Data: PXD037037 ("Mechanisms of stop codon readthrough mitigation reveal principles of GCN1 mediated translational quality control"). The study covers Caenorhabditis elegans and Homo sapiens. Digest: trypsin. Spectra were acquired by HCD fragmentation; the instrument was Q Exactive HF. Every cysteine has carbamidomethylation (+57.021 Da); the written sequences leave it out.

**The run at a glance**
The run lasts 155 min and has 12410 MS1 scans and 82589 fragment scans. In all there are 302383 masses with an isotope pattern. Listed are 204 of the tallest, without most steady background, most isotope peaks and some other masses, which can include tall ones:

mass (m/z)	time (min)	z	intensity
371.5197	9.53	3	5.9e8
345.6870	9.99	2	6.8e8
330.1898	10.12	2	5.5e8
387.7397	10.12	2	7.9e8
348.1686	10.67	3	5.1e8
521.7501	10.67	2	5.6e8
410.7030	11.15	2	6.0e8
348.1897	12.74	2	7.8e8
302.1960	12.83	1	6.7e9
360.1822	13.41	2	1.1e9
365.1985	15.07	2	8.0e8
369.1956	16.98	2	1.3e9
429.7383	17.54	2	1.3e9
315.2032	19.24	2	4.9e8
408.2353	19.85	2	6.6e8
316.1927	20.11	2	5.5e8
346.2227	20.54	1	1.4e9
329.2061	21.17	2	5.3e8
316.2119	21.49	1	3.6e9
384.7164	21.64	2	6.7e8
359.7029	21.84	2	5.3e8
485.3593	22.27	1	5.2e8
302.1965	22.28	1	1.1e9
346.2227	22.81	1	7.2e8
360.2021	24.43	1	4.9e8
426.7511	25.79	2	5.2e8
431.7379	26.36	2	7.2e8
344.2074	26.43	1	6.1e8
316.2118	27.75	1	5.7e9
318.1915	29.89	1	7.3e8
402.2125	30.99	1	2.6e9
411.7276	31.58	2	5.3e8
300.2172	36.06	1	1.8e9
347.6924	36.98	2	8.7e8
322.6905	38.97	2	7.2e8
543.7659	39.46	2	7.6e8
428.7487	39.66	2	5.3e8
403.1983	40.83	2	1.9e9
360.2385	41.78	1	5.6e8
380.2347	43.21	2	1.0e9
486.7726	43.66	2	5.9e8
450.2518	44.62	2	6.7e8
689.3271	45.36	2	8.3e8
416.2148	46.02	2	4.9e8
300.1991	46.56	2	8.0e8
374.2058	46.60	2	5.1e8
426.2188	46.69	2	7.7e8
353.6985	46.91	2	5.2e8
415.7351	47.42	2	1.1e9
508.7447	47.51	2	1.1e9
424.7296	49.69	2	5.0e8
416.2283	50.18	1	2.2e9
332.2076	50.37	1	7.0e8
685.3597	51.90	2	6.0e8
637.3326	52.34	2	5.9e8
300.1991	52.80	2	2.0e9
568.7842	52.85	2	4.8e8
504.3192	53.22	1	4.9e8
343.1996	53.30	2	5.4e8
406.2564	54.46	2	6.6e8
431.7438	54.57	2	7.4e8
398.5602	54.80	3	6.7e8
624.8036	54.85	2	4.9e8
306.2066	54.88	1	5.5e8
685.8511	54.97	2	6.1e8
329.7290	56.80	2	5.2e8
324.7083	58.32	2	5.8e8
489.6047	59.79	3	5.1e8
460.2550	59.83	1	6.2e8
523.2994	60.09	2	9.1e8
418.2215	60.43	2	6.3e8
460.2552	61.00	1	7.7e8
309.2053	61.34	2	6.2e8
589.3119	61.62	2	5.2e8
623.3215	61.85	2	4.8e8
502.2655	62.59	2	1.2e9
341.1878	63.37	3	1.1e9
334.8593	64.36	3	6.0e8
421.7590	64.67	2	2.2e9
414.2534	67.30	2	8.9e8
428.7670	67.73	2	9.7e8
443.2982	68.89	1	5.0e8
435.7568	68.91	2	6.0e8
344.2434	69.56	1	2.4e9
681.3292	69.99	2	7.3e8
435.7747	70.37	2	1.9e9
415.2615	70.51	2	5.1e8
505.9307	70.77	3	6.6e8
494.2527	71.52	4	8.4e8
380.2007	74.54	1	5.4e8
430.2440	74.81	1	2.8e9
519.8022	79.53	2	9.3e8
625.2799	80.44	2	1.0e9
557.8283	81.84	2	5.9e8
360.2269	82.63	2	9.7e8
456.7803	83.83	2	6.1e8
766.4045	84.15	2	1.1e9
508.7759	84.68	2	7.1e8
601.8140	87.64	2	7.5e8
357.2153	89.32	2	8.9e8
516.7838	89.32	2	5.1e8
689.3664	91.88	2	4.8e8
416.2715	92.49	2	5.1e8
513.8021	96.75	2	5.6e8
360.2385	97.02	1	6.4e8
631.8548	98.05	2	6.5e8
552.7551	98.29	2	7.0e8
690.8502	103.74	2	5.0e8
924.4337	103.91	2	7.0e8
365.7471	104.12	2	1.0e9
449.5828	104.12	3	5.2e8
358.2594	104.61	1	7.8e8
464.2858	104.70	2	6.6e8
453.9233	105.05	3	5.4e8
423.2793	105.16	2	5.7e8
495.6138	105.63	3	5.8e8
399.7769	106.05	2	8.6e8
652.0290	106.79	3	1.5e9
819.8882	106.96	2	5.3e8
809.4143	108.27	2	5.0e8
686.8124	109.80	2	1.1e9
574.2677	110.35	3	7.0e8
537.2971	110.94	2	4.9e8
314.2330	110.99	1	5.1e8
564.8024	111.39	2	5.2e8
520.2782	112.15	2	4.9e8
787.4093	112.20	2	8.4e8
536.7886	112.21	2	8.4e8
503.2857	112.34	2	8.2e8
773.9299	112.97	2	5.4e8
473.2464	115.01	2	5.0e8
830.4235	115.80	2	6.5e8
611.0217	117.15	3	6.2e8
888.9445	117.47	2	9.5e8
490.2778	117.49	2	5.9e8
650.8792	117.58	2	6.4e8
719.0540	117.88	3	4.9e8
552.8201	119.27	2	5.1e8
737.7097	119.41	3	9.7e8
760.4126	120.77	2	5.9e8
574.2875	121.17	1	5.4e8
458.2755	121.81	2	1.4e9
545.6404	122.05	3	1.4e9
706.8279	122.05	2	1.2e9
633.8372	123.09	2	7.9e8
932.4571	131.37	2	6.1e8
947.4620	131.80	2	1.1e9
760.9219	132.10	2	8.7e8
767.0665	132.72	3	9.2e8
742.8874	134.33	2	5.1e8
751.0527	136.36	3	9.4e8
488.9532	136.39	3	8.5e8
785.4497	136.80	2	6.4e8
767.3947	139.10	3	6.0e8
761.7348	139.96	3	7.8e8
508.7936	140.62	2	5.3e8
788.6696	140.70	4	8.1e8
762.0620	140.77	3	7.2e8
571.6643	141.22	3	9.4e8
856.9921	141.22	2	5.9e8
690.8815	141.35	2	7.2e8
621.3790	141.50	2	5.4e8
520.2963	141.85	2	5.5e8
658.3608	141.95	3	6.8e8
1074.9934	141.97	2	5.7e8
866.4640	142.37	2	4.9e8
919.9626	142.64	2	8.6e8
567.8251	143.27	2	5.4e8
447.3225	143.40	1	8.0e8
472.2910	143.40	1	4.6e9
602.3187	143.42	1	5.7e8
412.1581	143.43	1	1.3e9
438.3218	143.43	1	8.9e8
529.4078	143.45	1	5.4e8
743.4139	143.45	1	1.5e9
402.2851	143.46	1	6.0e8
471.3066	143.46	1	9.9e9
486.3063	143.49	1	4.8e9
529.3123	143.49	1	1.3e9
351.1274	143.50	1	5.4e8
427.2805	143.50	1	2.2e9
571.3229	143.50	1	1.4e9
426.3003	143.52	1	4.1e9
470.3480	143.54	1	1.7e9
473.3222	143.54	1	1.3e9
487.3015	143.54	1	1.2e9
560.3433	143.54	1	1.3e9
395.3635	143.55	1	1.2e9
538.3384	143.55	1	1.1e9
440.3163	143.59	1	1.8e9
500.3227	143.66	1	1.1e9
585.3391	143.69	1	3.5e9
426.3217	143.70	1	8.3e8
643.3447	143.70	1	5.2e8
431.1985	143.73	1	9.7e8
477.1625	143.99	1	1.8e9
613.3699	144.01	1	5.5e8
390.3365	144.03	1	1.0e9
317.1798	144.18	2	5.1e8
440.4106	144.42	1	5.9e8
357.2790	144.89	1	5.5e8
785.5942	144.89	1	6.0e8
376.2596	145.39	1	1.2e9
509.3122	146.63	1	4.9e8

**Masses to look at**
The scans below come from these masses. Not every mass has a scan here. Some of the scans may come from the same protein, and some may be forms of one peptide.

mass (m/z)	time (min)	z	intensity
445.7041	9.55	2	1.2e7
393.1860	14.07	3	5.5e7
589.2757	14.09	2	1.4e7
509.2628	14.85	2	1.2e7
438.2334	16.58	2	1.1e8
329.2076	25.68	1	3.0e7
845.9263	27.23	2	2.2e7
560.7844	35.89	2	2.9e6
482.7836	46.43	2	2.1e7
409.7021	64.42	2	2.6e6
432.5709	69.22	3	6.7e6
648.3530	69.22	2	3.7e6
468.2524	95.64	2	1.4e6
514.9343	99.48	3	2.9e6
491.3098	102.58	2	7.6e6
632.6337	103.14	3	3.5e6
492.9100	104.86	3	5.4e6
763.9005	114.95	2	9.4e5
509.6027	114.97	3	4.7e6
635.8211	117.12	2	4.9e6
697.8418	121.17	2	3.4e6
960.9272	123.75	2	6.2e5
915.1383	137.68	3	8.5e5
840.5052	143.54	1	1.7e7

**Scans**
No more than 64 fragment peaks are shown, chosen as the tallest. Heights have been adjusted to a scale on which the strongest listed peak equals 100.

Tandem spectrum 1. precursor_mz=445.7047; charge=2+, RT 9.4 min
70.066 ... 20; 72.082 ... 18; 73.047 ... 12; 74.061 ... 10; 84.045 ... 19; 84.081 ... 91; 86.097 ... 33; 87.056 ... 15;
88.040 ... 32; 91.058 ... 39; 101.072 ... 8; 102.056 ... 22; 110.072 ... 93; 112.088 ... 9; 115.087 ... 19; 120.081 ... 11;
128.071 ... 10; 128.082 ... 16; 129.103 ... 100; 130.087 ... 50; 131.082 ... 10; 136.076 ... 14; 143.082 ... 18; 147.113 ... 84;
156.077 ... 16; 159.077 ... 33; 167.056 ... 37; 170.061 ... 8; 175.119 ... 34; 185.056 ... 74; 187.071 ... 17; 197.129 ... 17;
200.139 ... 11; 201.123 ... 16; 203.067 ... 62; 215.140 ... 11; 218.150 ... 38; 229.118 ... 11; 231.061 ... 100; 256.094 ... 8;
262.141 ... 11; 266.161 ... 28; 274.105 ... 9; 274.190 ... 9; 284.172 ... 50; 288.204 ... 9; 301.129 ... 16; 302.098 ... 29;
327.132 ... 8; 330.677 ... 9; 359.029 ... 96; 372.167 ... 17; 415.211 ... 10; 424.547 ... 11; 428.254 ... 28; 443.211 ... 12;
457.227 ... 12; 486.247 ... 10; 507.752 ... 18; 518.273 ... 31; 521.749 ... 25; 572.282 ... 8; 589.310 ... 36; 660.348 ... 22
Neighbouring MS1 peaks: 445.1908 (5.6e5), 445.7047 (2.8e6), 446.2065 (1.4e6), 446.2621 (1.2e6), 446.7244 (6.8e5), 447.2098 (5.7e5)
Ranking:
1. DDAAAYHK - 0.75
2. anything else - 0.25
From: Small ribosomal subunit protein eS6 (rps-6, Q9NEN6), if the peptide is right
Peak assignments: y1 at 147.113; y2 at 284.172; y4 at 518.273; y5 at 589.310; y6 at 660.348; y6 2+ at 330.677; b2 at 231.061; b3 at 302.098; y1-H2O at 129.103; y1-NH3 at 130.087; y2-H2O at 266.161; y5-NH3 at 572.282; a1 at 88.040; a2 at 203.067; a3 at 274.105; int(AYH) at 372.167; immonium K-NH3 at 84.081; immonium H at 110.072; immonium Y at 136.076

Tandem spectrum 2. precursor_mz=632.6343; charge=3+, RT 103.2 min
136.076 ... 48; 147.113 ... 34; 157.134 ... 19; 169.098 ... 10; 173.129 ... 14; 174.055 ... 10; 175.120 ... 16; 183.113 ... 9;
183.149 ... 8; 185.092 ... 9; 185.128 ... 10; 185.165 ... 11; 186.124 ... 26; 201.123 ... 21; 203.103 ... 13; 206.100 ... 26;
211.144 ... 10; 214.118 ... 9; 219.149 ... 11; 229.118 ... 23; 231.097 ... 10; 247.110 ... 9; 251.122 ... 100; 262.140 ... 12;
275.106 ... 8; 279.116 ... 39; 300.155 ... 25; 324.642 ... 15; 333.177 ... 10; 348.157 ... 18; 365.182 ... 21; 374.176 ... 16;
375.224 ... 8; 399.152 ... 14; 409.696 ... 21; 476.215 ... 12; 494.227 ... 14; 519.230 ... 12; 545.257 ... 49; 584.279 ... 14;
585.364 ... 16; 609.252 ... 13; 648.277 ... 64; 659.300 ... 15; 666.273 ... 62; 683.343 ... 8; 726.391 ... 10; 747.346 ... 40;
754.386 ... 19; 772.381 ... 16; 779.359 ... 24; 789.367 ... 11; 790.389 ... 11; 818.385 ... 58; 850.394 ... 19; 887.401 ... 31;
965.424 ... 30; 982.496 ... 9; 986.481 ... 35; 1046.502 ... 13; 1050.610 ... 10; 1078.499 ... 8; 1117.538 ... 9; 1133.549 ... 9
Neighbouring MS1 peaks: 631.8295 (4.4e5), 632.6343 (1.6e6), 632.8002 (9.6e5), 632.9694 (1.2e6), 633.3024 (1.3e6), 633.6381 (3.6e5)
Ranking:
1. RM(+15.99)SQEVAIDALGDEW(+31.99)K - 0.90
From: Small ribosomal subunit protein eS6 (rps-6, Q9NEN6)
Peak assignments: y1 at 147.113; y2 at 365.182; y3 at 494.227; y4 at 609.252; y5 at 666.273; y6 at 779.359; y7 at 850.394; y8 at 965.424; y9 at 1078.499; b4 at 519.230; b5 at 648.277; b5 2+ at 324.642; b6 at 747.346; b6 2+ at 374.176; b7 at 818.385; b7 2+ at 409.696; b9 at 1046.502; b10 at 1117.538; y2-NH3 at 348.157; y3-H2O at 476.215; b5-CH4SO at 584.279; b6-CH4SO at 683.343; b7-CH4SO at 754.386; b9-CH4SO at 982.496; a7 at 790.389; int(EVA) at 300.155

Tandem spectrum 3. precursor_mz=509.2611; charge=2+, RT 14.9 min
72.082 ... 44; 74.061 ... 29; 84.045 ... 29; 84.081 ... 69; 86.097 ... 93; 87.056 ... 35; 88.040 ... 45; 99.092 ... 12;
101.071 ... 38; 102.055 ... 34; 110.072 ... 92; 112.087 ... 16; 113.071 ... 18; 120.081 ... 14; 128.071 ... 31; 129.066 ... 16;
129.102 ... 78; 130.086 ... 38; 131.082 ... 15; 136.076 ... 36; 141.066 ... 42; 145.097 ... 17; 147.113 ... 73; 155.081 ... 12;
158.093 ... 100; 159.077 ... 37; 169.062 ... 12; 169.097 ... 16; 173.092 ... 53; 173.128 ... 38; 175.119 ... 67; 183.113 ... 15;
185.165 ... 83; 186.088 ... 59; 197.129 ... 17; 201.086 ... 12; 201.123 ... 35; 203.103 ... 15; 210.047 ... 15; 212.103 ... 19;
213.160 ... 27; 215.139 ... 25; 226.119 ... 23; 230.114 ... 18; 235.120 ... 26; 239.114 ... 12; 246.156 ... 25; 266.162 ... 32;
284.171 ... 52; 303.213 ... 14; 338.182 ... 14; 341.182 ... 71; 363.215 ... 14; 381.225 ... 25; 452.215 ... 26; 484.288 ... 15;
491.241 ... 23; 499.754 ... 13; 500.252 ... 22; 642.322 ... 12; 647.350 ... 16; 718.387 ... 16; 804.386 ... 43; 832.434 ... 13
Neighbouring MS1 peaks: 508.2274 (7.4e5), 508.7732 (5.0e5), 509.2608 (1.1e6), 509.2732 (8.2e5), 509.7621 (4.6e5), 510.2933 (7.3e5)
Ranking:
1. NANAYTVHK - 0.99
From: rRNA biogenesis protein RRP5 (let-716, Q18038)
Peak assignments: y1 at 147.113; y2 at 284.171; y4 at 484.288; y5 at 647.350; y6 at 718.387; y7 at 832.434; b2 at 186.088; y1-H2O at 129.102; y1-NH3 at 130.086; y2-H2O at 266.162; b2-NH3 at 169.062; a1 at 87.056; a2 at 158.093; prec-H2O 2+ at 500.252; int(TVH) at 338.182; immonium V at 72.082; immonium T at 74.061; immonium K-NH3 at 84.081; immonium H at 110.072; immonium Y at 136.076

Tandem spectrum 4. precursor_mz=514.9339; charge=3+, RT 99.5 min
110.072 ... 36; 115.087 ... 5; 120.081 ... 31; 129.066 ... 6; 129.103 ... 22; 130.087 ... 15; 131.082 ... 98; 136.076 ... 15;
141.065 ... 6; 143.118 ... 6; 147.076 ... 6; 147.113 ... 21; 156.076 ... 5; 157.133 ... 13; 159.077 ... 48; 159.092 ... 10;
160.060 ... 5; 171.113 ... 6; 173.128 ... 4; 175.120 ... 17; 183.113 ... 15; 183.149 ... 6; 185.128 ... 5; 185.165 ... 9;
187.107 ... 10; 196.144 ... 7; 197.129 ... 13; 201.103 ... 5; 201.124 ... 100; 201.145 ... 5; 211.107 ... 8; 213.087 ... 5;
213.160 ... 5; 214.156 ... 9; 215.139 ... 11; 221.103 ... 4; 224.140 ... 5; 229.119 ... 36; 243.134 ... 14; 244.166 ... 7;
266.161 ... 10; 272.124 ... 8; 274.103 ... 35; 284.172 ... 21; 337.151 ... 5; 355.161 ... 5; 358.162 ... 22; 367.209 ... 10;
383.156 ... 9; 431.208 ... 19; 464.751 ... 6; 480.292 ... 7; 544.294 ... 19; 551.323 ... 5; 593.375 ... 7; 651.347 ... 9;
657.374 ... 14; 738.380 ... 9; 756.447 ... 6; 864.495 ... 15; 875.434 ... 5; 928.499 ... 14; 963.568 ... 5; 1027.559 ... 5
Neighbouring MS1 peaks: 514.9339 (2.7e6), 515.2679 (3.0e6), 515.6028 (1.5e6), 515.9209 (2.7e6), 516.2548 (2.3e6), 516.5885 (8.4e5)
Ranking:
1. SADIEVGDVIIM(+15.99)HK - 0.99
From: Probable phospholipid-transporting ATPase tat-5 (tat-5, G5EBH1)
Peak assignments: y1 at 147.113; y2 at 284.172; y3 at 431.208; y4 at 544.294; y5 at 657.374; y6 at 756.447; y8 at 928.499; y8 2+ at 464.751; y9 at 1027.559; b2 at 159.077; b3 at 274.103; y1-H2O at 129.103; y1-NH3 at 130.087; y2-H2O at 266.161; y3-CH4SO at 367.209; y4-CH4SO at 480.292; y5-CH4SO at 593.375; y8-CH4SO at 864.495; y9-CH4SO at 963.568; b2-H2O at 141.065; a2 at 131.082; int(VGD) at 272.124; int(DIE) at 358.162; immonium H at 110.072

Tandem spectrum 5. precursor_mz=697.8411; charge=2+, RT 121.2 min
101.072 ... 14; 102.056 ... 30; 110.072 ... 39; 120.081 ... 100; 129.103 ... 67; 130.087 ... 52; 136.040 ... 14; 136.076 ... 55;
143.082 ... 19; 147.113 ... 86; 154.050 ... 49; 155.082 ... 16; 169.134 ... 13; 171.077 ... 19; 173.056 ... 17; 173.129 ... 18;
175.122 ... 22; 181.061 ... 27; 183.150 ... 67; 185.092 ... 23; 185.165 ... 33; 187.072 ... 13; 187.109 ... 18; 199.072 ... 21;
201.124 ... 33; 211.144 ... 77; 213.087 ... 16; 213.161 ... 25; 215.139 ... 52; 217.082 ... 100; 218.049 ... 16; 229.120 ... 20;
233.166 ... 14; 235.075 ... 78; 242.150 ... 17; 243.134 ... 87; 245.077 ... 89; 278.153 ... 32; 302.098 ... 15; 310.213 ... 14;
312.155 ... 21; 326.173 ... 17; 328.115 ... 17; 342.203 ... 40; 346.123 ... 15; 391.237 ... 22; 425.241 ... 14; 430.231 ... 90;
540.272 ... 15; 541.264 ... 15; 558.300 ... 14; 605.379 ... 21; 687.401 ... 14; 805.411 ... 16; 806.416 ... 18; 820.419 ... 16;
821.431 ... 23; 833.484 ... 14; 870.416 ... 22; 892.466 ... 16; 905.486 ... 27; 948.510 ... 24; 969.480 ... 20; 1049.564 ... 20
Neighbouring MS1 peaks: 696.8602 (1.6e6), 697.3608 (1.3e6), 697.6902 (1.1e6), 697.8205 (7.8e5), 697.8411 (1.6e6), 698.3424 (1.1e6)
Ranking:
1. DETTDEVTLLMK - 0.99
From: Probable phospholipid-transporting ATPase tat-5 (tat-5, G5EBH1)
Peak assignments: y1 at 147.113; y2 at 278.153; y3 at 391.237; y5 at 605.379; y7 at 833.484; y8 at 948.510; y9 at 1049.564; b2 at 245.077; b3 at 346.123; y1-H2O at 129.103; y1-NH3 at 130.087; y6-NH3 at 687.401; b3-H2O at 328.115; a2 at 217.082; immonium E at 102.056

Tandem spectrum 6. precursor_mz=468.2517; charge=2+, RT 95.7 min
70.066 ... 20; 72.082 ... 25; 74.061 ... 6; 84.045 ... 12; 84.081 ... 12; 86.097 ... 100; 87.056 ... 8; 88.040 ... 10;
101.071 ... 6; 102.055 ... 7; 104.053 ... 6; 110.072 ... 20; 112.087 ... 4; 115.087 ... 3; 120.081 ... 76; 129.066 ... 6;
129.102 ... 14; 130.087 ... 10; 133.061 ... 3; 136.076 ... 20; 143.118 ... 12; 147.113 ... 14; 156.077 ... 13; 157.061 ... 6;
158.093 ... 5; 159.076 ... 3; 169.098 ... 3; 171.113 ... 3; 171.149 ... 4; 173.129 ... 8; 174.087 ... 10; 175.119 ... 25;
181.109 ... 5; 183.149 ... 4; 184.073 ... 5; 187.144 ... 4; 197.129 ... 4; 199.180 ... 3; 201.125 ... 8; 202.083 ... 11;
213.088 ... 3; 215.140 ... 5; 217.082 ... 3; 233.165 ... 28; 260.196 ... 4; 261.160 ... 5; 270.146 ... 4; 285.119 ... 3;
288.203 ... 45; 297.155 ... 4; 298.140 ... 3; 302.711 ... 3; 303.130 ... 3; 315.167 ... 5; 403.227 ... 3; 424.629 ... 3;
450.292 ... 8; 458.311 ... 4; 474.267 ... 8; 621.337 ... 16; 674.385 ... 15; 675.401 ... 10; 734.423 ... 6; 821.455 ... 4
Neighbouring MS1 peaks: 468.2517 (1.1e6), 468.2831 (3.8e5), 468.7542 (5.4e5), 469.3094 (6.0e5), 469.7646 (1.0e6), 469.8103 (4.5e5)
Ranking:
1. NSLFADIR - 0.99
From: rRNA biogenesis protein RRP5 (let-716, Q18038)
Peak assignments: y1 at 175.119; y2 at 288.203; y3 at 403.227; y4 at 474.267; y5 at 621.337; y6 at 734.423; y7 at 821.455; b2 at 202.083; b3 at 315.167; y1-NH3 at 158.093; b2-H2O at 184.073; b3-H2O at 297.155; b3-NH3 at 298.140; a1 at 87.056; a2 at 174.087; int(SL-CO) at 173.129; int(SL) at 201.125; int(LF-CO) at 233.165; int(LF) at 261.160; immonium L/I at 86.097; immonium D at 88.040; immonium R-NH3 at 112.087; immonium F at 120.081

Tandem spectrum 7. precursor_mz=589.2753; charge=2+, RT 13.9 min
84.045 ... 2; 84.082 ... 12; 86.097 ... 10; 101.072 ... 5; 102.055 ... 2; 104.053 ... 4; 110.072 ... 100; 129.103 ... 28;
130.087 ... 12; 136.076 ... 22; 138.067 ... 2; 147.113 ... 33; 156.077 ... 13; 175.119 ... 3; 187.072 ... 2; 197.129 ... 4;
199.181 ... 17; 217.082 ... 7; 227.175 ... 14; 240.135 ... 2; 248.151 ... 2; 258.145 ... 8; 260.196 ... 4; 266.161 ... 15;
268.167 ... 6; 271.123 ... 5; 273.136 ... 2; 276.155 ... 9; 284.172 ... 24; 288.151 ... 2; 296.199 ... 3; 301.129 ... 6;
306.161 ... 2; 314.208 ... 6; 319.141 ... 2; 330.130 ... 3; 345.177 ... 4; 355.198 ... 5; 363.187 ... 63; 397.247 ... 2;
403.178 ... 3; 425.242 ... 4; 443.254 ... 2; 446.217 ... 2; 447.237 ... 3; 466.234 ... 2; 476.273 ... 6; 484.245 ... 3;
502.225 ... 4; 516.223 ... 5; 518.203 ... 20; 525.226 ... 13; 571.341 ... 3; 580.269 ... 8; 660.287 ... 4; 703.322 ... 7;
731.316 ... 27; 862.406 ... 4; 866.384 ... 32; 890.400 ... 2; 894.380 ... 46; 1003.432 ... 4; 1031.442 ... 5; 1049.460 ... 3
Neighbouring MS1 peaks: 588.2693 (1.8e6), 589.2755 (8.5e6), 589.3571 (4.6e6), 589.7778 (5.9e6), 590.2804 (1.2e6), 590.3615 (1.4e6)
Ranking:
1. MRDDAAAYHK - 0.99
From: Small ribosomal subunit protein eS6 (rps-6, Q9NEN6)
Peak assignments: y1 at 147.113; y2 at 284.172; y3 at 447.237; y8 at 890.400; b2 at 288.151; b3 at 403.178; b4 at 518.203; b6 at 660.287; b7 at 731.316; b8 at 894.380; b9 at 1031.442; b9 2+ at 516.223; y1-H2O at 129.103; y1-NH3 at 130.087; y2-H2O at 266.161; b2-NH3 at 271.123; a7 at 703.322; a8 at 866.384; prec-H2O 2+ at 580.269; int(DA) at 187.072; int(YH-CO) at 273.136; int(YH) at 301.129; immonium K-NH3 at 84.082; immonium M at 104.053; immonium H at 110.072; immonium Y at 136.076

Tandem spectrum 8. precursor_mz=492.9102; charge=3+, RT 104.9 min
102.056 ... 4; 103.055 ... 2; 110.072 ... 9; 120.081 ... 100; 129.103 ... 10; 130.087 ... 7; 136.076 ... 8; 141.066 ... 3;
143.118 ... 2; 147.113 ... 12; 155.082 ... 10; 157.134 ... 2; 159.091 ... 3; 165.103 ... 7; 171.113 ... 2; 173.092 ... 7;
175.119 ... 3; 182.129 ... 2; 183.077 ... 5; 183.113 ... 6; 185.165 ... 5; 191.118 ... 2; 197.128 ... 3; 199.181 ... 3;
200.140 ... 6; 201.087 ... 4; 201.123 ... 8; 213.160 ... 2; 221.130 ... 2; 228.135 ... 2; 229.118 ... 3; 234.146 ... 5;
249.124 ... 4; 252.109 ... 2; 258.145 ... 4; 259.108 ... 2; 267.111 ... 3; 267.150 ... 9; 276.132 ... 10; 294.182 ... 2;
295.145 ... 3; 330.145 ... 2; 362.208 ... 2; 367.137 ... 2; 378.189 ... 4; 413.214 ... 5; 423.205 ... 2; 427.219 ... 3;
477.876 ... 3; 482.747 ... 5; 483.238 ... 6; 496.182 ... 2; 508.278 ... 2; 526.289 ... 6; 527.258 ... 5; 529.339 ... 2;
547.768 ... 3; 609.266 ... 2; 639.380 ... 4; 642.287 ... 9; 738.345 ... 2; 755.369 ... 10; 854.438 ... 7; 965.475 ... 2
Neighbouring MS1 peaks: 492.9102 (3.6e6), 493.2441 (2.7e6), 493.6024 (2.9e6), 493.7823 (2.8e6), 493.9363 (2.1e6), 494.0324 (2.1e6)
Ranking:
1. EAFFQVLDNHEK - 0.99
From: WW domain-containing protein (tcer-1, Q95PX7)
Peak assignments: y1 at 147.113; y3 at 413.214; y4 at 527.258; y5 at 642.287; y6 at 755.369; y6 2+ at 378.189; y7 at 854.438; b2 at 201.087; y1-H2O at 129.103; y1-NH3 at 130.087; y2-H2O at 258.145; y6-NH3 at 738.345; y8-NH3 at 965.475; y8-H2O 2+ at 482.747; y8-NH3 2+ at 483.238; b2-H2O at 183.077; b3-H2O at 330.145; a1 at 102.056; a2 at 173.092; int(VL-CO) at 185.165; int(QV-CO) at 200.140; int(LD-CO) at 201.123; int(VL) at 213.160; int(QV) at 228.135; int(LD) at 229.118; int(NH) at 252.109; int(HE) at 267.111; int(FF-CO) at 267.150; int(FQ) at 276.132; int(FF) at 295.145; int(DNH) at 367.137; int(FFQ) at 423.205; int(DNHE) at 496.182; immonium H at 110.072; immonium F at 120.081

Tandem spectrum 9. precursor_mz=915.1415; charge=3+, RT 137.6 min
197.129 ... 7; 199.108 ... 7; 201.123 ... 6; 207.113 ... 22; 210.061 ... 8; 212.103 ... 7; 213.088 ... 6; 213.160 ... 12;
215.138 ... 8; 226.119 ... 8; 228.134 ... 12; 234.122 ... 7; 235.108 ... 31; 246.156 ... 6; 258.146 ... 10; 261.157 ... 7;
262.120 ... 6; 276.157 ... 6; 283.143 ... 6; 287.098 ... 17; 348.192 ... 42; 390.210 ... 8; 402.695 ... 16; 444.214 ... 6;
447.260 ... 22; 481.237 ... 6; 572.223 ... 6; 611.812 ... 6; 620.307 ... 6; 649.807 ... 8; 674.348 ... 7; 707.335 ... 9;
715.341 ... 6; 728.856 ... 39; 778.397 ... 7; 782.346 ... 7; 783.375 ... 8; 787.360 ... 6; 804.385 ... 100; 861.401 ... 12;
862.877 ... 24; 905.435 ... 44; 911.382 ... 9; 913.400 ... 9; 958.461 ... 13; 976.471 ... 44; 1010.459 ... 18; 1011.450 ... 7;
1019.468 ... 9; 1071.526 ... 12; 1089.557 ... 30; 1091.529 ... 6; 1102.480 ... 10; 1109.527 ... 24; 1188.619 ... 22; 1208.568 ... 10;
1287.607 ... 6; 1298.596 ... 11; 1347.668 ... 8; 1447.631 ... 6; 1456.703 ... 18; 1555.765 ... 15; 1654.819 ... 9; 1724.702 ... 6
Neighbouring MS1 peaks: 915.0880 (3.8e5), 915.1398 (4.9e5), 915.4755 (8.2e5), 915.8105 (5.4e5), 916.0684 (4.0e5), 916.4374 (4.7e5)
Ranking:
1. SFIVVDINHSTNEVVLATPSTEQSR - 0.99
From: rRNA biogenesis protein RRP5 (let-716, Q18038)
Peak assignments: y3 at 390.210; y5 at 620.307; y6 at 707.335; y7 at 804.385; y7 2+ at 402.695; y8 at 905.435; y9 at 976.471; y10 at 1089.557; y11 at 1188.619; b2 at 235.108; b3 at 348.192; b4 at 447.260; b13 at 1456.703; b13 2+ at 728.856; b14 at 1555.765; b14 2+ at 778.397; y7-NH3 at 787.360; y8-H2O 2+ at 444.214; y9-H2O at 958.461; a2 at 207.113; int(TP) at 199.108; int(IV) at 213.160; int(IN) at 228.134

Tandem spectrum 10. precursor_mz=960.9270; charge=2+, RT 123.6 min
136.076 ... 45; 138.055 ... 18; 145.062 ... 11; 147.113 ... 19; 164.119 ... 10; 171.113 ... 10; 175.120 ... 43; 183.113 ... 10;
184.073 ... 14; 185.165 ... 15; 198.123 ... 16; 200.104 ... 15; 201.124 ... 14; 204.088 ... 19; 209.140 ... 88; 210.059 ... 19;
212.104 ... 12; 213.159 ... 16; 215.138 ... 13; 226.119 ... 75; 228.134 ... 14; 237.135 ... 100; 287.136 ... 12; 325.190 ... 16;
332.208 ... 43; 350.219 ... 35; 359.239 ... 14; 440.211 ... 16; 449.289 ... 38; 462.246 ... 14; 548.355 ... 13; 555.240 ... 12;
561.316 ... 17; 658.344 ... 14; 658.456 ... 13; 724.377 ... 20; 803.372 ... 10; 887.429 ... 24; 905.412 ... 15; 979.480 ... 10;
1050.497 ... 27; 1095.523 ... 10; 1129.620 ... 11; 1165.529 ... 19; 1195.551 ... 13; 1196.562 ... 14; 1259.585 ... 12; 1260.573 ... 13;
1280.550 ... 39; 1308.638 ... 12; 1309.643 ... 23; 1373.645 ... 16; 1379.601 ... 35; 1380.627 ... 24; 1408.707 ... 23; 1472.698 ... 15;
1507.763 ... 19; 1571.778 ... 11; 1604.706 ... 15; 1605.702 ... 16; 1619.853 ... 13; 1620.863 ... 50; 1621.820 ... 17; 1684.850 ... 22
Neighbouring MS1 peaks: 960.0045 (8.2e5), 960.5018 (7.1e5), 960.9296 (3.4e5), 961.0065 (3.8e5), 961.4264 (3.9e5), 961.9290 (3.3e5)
Ranking:
1. GSGDPQVDDYYYVTWR - 0.99
From: Protein PAT1 homolog 1 (patr-1, Q20374)
Peak assignments: y1 at 175.120; y3 at 462.246; y4 at 561.316; y5 at 724.377; y6 at 887.429; y7 at 1050.497; y8 at 1165.529; y9 at 1280.550; y10 at 1379.601; y12 at 1604.706; b2 at 145.062; b3-H2O at 184.073; int(DPQV) at 440.211; int(PQVDD) at 555.240; immonium Y at 136.076; y12 isotope at 1605.702

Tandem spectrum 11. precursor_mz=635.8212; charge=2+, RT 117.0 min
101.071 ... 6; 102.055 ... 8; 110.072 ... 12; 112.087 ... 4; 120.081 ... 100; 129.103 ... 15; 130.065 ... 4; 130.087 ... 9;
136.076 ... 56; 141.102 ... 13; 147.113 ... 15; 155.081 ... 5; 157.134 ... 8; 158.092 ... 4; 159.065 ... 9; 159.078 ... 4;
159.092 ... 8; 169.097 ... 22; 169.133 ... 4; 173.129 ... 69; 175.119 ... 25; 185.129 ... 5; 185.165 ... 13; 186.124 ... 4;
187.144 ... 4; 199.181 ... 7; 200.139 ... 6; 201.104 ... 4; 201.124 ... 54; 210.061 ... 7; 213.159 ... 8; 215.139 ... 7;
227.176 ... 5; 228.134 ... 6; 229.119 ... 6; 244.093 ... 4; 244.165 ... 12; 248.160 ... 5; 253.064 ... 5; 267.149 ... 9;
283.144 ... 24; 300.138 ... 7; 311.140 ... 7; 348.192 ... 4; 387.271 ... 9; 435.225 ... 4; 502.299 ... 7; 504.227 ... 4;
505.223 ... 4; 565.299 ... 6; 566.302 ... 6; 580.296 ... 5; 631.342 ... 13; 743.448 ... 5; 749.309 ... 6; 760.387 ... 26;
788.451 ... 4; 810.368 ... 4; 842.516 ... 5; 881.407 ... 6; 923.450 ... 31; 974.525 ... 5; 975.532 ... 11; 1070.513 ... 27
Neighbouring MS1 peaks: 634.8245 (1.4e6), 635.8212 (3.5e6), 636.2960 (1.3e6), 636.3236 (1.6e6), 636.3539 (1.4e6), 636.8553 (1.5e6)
Ranking:
1. SIFYEEDVLR - 0.99
From: Small ribosomal subunit protein mS23 (mrps-23, P34748)
Peak assignments: y1 at 175.119; y3 at 387.271; y4 at 502.299; y5 at 631.342; y6 at 760.387; y7 at 923.450; y8 at 1070.513; b2 at 201.124; b3 at 348.192; y1-NH3 at 158.092; a2 at 173.129; int(VL-CO) at 185.165; int(VL) at 213.159; int(FY-CO) at 283.144; int(FY) at 311.140; immonium E at 102.055; immonium R-NH3 at 112.087; immonium F at 120.081; immonium Y at 136.076

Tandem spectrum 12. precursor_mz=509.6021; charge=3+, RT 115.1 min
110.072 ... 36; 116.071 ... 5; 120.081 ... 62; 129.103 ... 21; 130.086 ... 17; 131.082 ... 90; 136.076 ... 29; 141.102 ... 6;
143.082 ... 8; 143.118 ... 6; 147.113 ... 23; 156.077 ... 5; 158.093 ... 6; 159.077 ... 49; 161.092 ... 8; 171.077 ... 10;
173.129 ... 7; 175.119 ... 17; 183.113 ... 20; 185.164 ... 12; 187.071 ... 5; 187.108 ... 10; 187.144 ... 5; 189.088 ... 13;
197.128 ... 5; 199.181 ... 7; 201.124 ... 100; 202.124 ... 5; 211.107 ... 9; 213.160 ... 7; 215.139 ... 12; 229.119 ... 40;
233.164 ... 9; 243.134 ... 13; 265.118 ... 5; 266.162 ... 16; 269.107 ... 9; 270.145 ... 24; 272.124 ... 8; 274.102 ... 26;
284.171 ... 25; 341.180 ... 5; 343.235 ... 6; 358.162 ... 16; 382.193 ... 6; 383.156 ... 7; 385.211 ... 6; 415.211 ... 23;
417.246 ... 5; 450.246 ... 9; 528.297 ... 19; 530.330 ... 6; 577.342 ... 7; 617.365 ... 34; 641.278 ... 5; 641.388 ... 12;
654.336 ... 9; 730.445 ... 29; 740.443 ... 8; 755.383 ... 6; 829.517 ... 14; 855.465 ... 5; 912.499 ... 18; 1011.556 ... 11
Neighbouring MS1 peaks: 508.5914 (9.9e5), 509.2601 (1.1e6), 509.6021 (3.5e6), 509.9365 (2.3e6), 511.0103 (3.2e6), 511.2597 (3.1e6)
Compared with scan 4, the neutral mass is about 16.00 Da lighter. Shared peaks include scan 4's b2, b3, y1 and y2. Moved by the same mass: that scan's y3 to 415.211, y4 to 528.297, y5 to 641.388, y6 to 740.443, y8 to 912.499.
Ranking:
1. SADIEVGDVIIMHK - 0.99
From: Probable phospholipid-transporting ATPase tat-5 (tat-5, G5EBH1)
Peak assignments: y1 at 147.113; y2 at 284.171; y3 at 415.211; y4 at 528.297; y5 at 641.388; y6 at 740.443; y7 at 855.465; y8 at 912.499; y9 at 1011.556; b2 at 159.077; b3 at 274.102; y1-H2O at 129.103; y1-NH3 at 130.086; y2-H2O at 266.162; a2 at 131.082; int(VGD) at 272.124; int(DIE) at 358.162; int(IMH) at 382.193; immonium H at 110.072

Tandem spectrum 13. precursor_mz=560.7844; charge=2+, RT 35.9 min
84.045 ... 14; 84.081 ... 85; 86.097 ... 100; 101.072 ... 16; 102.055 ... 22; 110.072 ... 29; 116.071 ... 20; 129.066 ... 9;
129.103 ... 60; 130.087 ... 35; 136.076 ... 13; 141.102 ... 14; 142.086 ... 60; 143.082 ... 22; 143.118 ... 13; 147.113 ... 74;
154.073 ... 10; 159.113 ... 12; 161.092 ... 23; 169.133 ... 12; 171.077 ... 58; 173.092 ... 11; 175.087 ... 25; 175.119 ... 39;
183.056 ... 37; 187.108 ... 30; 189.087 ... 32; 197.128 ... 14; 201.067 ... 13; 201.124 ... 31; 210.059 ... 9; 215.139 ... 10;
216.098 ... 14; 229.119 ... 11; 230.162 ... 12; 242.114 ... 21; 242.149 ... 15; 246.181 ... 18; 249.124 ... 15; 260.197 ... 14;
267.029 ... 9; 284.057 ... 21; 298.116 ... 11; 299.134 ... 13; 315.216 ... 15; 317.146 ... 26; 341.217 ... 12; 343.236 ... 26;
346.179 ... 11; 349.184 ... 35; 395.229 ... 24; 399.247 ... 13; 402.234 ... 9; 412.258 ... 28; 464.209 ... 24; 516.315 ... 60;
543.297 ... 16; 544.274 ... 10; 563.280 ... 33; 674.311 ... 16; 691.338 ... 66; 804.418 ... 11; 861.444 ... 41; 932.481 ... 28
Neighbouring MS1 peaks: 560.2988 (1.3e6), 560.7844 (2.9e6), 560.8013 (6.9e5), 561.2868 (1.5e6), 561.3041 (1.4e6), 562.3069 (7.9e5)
Ranking:
1. STAGIQVDSSR - 0.99
From: Small ribosomal subunit protein mS23 (mrps-23, P34748)
Peak assignments: y1 at 175.119; y3 at 349.184; y4 at 464.209; y5 at 563.280; y6 at 691.338; y7 at 804.418; y8 at 861.444; y9 at 932.481; b2 at 189.087; b4 at 317.146; y6-NH3 at 674.311; b2-H2O at 171.077; b3-H2O at 242.114; b4-H2O at 299.134; a2 at 161.092; int(AGI) at 242.149; int(IQV) at 341.217; immonium Q-NH3 at 84.045; immonium L/I at 86.097; immonium Q at 101.072

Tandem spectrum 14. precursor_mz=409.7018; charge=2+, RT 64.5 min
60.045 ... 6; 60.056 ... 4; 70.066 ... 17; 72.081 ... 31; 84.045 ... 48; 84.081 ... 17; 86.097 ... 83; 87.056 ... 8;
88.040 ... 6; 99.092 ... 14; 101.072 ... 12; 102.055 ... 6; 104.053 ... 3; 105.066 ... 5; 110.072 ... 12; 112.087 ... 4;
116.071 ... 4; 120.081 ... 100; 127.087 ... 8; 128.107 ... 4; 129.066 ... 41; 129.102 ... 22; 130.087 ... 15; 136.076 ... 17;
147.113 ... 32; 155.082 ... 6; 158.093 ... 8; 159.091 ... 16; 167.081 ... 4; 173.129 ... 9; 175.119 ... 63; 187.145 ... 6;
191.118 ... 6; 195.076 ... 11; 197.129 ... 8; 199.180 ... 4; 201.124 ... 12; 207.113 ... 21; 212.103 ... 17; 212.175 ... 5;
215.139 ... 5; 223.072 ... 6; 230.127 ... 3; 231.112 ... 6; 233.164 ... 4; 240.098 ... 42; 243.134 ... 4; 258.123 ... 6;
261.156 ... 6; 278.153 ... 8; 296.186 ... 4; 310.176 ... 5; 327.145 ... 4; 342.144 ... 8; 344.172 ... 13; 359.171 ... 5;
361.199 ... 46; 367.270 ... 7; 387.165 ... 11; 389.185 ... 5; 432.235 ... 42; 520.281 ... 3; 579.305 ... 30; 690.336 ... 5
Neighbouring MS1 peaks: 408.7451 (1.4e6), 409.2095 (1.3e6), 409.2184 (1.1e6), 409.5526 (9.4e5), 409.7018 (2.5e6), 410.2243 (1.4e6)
Ranking: unassigned

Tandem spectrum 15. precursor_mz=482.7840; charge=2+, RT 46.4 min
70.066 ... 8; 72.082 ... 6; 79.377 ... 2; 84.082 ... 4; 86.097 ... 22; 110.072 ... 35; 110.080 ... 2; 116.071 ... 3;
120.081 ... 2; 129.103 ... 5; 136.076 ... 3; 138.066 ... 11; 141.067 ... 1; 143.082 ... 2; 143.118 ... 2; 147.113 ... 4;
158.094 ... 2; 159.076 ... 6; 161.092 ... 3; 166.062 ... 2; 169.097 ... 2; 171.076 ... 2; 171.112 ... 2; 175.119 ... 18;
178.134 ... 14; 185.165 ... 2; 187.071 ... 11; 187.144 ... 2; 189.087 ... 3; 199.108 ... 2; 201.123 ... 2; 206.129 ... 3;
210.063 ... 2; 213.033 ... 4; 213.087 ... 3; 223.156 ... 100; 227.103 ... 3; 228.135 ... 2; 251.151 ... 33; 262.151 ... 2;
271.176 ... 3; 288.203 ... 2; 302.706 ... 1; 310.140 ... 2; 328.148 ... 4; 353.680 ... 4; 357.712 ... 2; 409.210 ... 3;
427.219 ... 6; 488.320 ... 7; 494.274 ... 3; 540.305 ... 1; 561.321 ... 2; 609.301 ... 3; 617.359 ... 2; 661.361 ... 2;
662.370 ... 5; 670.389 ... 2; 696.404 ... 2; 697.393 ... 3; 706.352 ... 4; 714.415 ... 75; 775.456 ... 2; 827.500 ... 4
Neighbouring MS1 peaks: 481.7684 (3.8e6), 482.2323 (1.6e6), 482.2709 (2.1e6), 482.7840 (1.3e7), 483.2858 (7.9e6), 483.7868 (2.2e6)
Ranking:
1. HIPETVIR - 0.99
From: Probable phospholipid-transporting ATPase tat-5 (tat-5, G5EBH1)
Peak assignments: y1 at 175.119; y2 at 288.203; y4 at 488.320; y5 at 617.359; y6 at 714.415; y6 2+ at 357.712; y7 at 827.500; b2 at 251.151; y1-NH3 at 158.094; y2-NH3 at 271.176; y6-H2O at 696.404; y6-NH3 at 697.393; a2 at 223.156; int(PE-CO) at 199.108; int(TV) at 201.123; int(PE) at 227.103; int(PET-H2O) at 310.140; int(PET) at 328.148; int(PETV) at 427.219; int(PETVI) at 540.305; immonium P at 70.066; immonium V at 72.082; immonium L/I at 86.097; immonium H at 110.072

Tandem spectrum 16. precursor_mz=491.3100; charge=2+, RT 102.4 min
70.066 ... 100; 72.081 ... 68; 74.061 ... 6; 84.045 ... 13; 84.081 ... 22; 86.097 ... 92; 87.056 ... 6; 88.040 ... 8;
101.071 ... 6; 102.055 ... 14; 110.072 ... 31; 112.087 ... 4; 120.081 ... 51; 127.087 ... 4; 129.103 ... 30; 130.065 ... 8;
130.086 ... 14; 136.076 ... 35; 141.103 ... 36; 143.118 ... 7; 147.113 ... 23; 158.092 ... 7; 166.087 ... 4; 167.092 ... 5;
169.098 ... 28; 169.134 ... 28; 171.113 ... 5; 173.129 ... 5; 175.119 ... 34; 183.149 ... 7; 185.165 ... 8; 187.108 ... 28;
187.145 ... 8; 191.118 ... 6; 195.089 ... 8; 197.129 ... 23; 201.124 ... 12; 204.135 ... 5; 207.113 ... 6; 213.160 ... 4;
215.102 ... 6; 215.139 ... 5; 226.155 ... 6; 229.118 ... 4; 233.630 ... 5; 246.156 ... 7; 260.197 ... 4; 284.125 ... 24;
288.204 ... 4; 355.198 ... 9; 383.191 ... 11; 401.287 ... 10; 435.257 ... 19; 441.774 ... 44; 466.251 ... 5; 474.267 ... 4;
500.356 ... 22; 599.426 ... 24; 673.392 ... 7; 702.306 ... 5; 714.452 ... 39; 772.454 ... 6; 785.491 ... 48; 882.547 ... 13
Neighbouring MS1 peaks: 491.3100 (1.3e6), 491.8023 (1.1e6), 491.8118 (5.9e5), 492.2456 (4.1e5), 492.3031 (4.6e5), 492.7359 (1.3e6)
Ranking:
1. VPADVVLLR - 0.99
From: Probable phospholipid-transporting ATPase tat-5 (tat-5, G5EBH1)
Peak assignments: y1 at 175.119; y2 at 288.204; y3 at 401.287; y4 at 500.356; y5 at 599.426; y6 at 714.452; y7 at 785.491; y8 at 882.547; y8 2+ at 441.774; b2 at 197.129; b4 at 383.191; y1-NH3 at 158.092; a2 at 169.134; a4 at 355.198; int(PA-CO) at 141.103; int(PA) at 169.098; int(VL-CO) at 185.165; int(DV-CO) at 187.108; int(VL) at 213.160; int(DV) at 215.102; int(PAD) at 284.125; immonium P at 70.066; immonium V at 72.081; immonium L/I at 86.097; immonium D at 88.040; immonium R-NH3 at 112.087

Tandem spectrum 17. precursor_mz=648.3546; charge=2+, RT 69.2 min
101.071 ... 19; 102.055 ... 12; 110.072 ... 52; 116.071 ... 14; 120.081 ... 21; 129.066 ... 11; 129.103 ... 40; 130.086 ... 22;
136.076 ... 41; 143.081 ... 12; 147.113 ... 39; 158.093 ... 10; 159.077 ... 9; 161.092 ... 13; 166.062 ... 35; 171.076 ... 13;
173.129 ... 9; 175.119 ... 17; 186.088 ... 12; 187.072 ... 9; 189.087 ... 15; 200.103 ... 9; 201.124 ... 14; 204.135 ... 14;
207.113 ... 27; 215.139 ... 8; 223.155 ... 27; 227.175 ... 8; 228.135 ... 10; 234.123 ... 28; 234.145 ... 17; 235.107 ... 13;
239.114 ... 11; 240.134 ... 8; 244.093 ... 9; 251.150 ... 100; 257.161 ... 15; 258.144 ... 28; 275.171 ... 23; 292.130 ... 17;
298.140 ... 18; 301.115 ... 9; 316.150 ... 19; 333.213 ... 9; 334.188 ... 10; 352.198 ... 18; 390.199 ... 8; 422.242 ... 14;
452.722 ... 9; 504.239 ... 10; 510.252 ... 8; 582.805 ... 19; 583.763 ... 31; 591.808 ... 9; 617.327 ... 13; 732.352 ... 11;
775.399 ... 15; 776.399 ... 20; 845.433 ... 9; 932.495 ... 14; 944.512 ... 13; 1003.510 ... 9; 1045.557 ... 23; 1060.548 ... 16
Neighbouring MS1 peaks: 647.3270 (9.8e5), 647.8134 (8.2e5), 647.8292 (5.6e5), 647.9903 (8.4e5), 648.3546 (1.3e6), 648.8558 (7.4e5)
Ranking:
1. LHTVIDLNDQK - 0.99
From: rRNA biogenesis protein RRP5 (let-716, Q18038)
Peak assignments: y1 at 147.113; y2 at 275.171; y3 at 390.199; y4 at 504.239; y5 at 617.327; y6 at 732.352; y7 at 845.433; y8 at 944.512; y9 at 1045.557; y10 2+ at 591.808; b2 at 251.150; b3 at 352.198; y1-H2O at 129.103; y1-NH3 at 130.086; y2-H2O at 257.161; y2-NH3 at 258.144; y10-H2O 2+ at 582.805; b3-H2O at 334.188; b9-H2O at 1003.510; a2 at 223.155; immonium Q at 101.071; immonium H at 110.072

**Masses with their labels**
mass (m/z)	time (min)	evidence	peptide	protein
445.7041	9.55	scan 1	DDAAAYHK (uncertain)	rps-6, if the peptide is right
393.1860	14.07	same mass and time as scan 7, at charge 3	MRDDAAAYHK	rps-6
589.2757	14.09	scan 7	MRDDAAAYHK	rps-6
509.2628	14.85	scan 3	NANAYTVHK	let-716
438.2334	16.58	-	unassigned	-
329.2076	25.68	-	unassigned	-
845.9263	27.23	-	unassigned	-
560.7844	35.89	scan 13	STAGIQVDSSR	mrps-23
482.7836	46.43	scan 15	HIPETVIR	tat-5
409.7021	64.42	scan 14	unassigned	-
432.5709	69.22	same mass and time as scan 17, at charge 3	LHTVIDLNDQK	let-716
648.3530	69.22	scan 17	LHTVIDLNDQK	let-716
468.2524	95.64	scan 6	NSLFADIR	let-716
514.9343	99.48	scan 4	SADIEVGDVIIM(+15.99)HK	tat-5
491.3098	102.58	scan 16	VPADVVLLR	tat-5
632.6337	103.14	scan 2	RM(+15.99)SQEVAIDALGDEW(+31.99)K	rps-6
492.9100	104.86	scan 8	EAFFQVLDNHEK	tcer-1
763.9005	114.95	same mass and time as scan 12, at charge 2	SADIEVGDVIIMHK	tat-5
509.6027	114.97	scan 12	SADIEVGDVIIMHK	tat-5
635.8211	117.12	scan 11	SIFYEEDVLR	mrps-23
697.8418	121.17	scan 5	DETTDEVTLLMK	tat-5
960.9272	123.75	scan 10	GSGDPQVDDYYYVTWR	patr-1
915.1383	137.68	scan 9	SFIVVDINHSTNEVVLATPSTEQSR	let-716
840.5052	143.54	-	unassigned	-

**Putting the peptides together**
- Scans 2 and 7: 2 peptides of Small ribosomal subunit protein eS6 (rps-6, Q9NEN6). These scans cover residues 31-46 and 202-211 of its 246 residues. Scan 1 may belong here too.
- Scans 3, 6, 9 and 17: 4 peptides of rRNA biogenesis protein RRP5 (let-716, Q18038). These scans cover residues 870-894, 932-942, 1019-1026 and 1554-1562 of its 1743 residues.
- Scans 4, 5, 12, 15 and 16: 4 peptides of Probable phospholipid-transporting ATPase tat-5 (tat-5, G5EBH1). These scans cover residues 203-216, 220-228, 418-425 and 583-594 of its 1074 residues.
- Scans 11 and 13: 2 peptides of Small ribosomal subunit protein mS23 (mrps-23, P34748). These scans cover residues 63-72 and 81-91 of its 133 residues.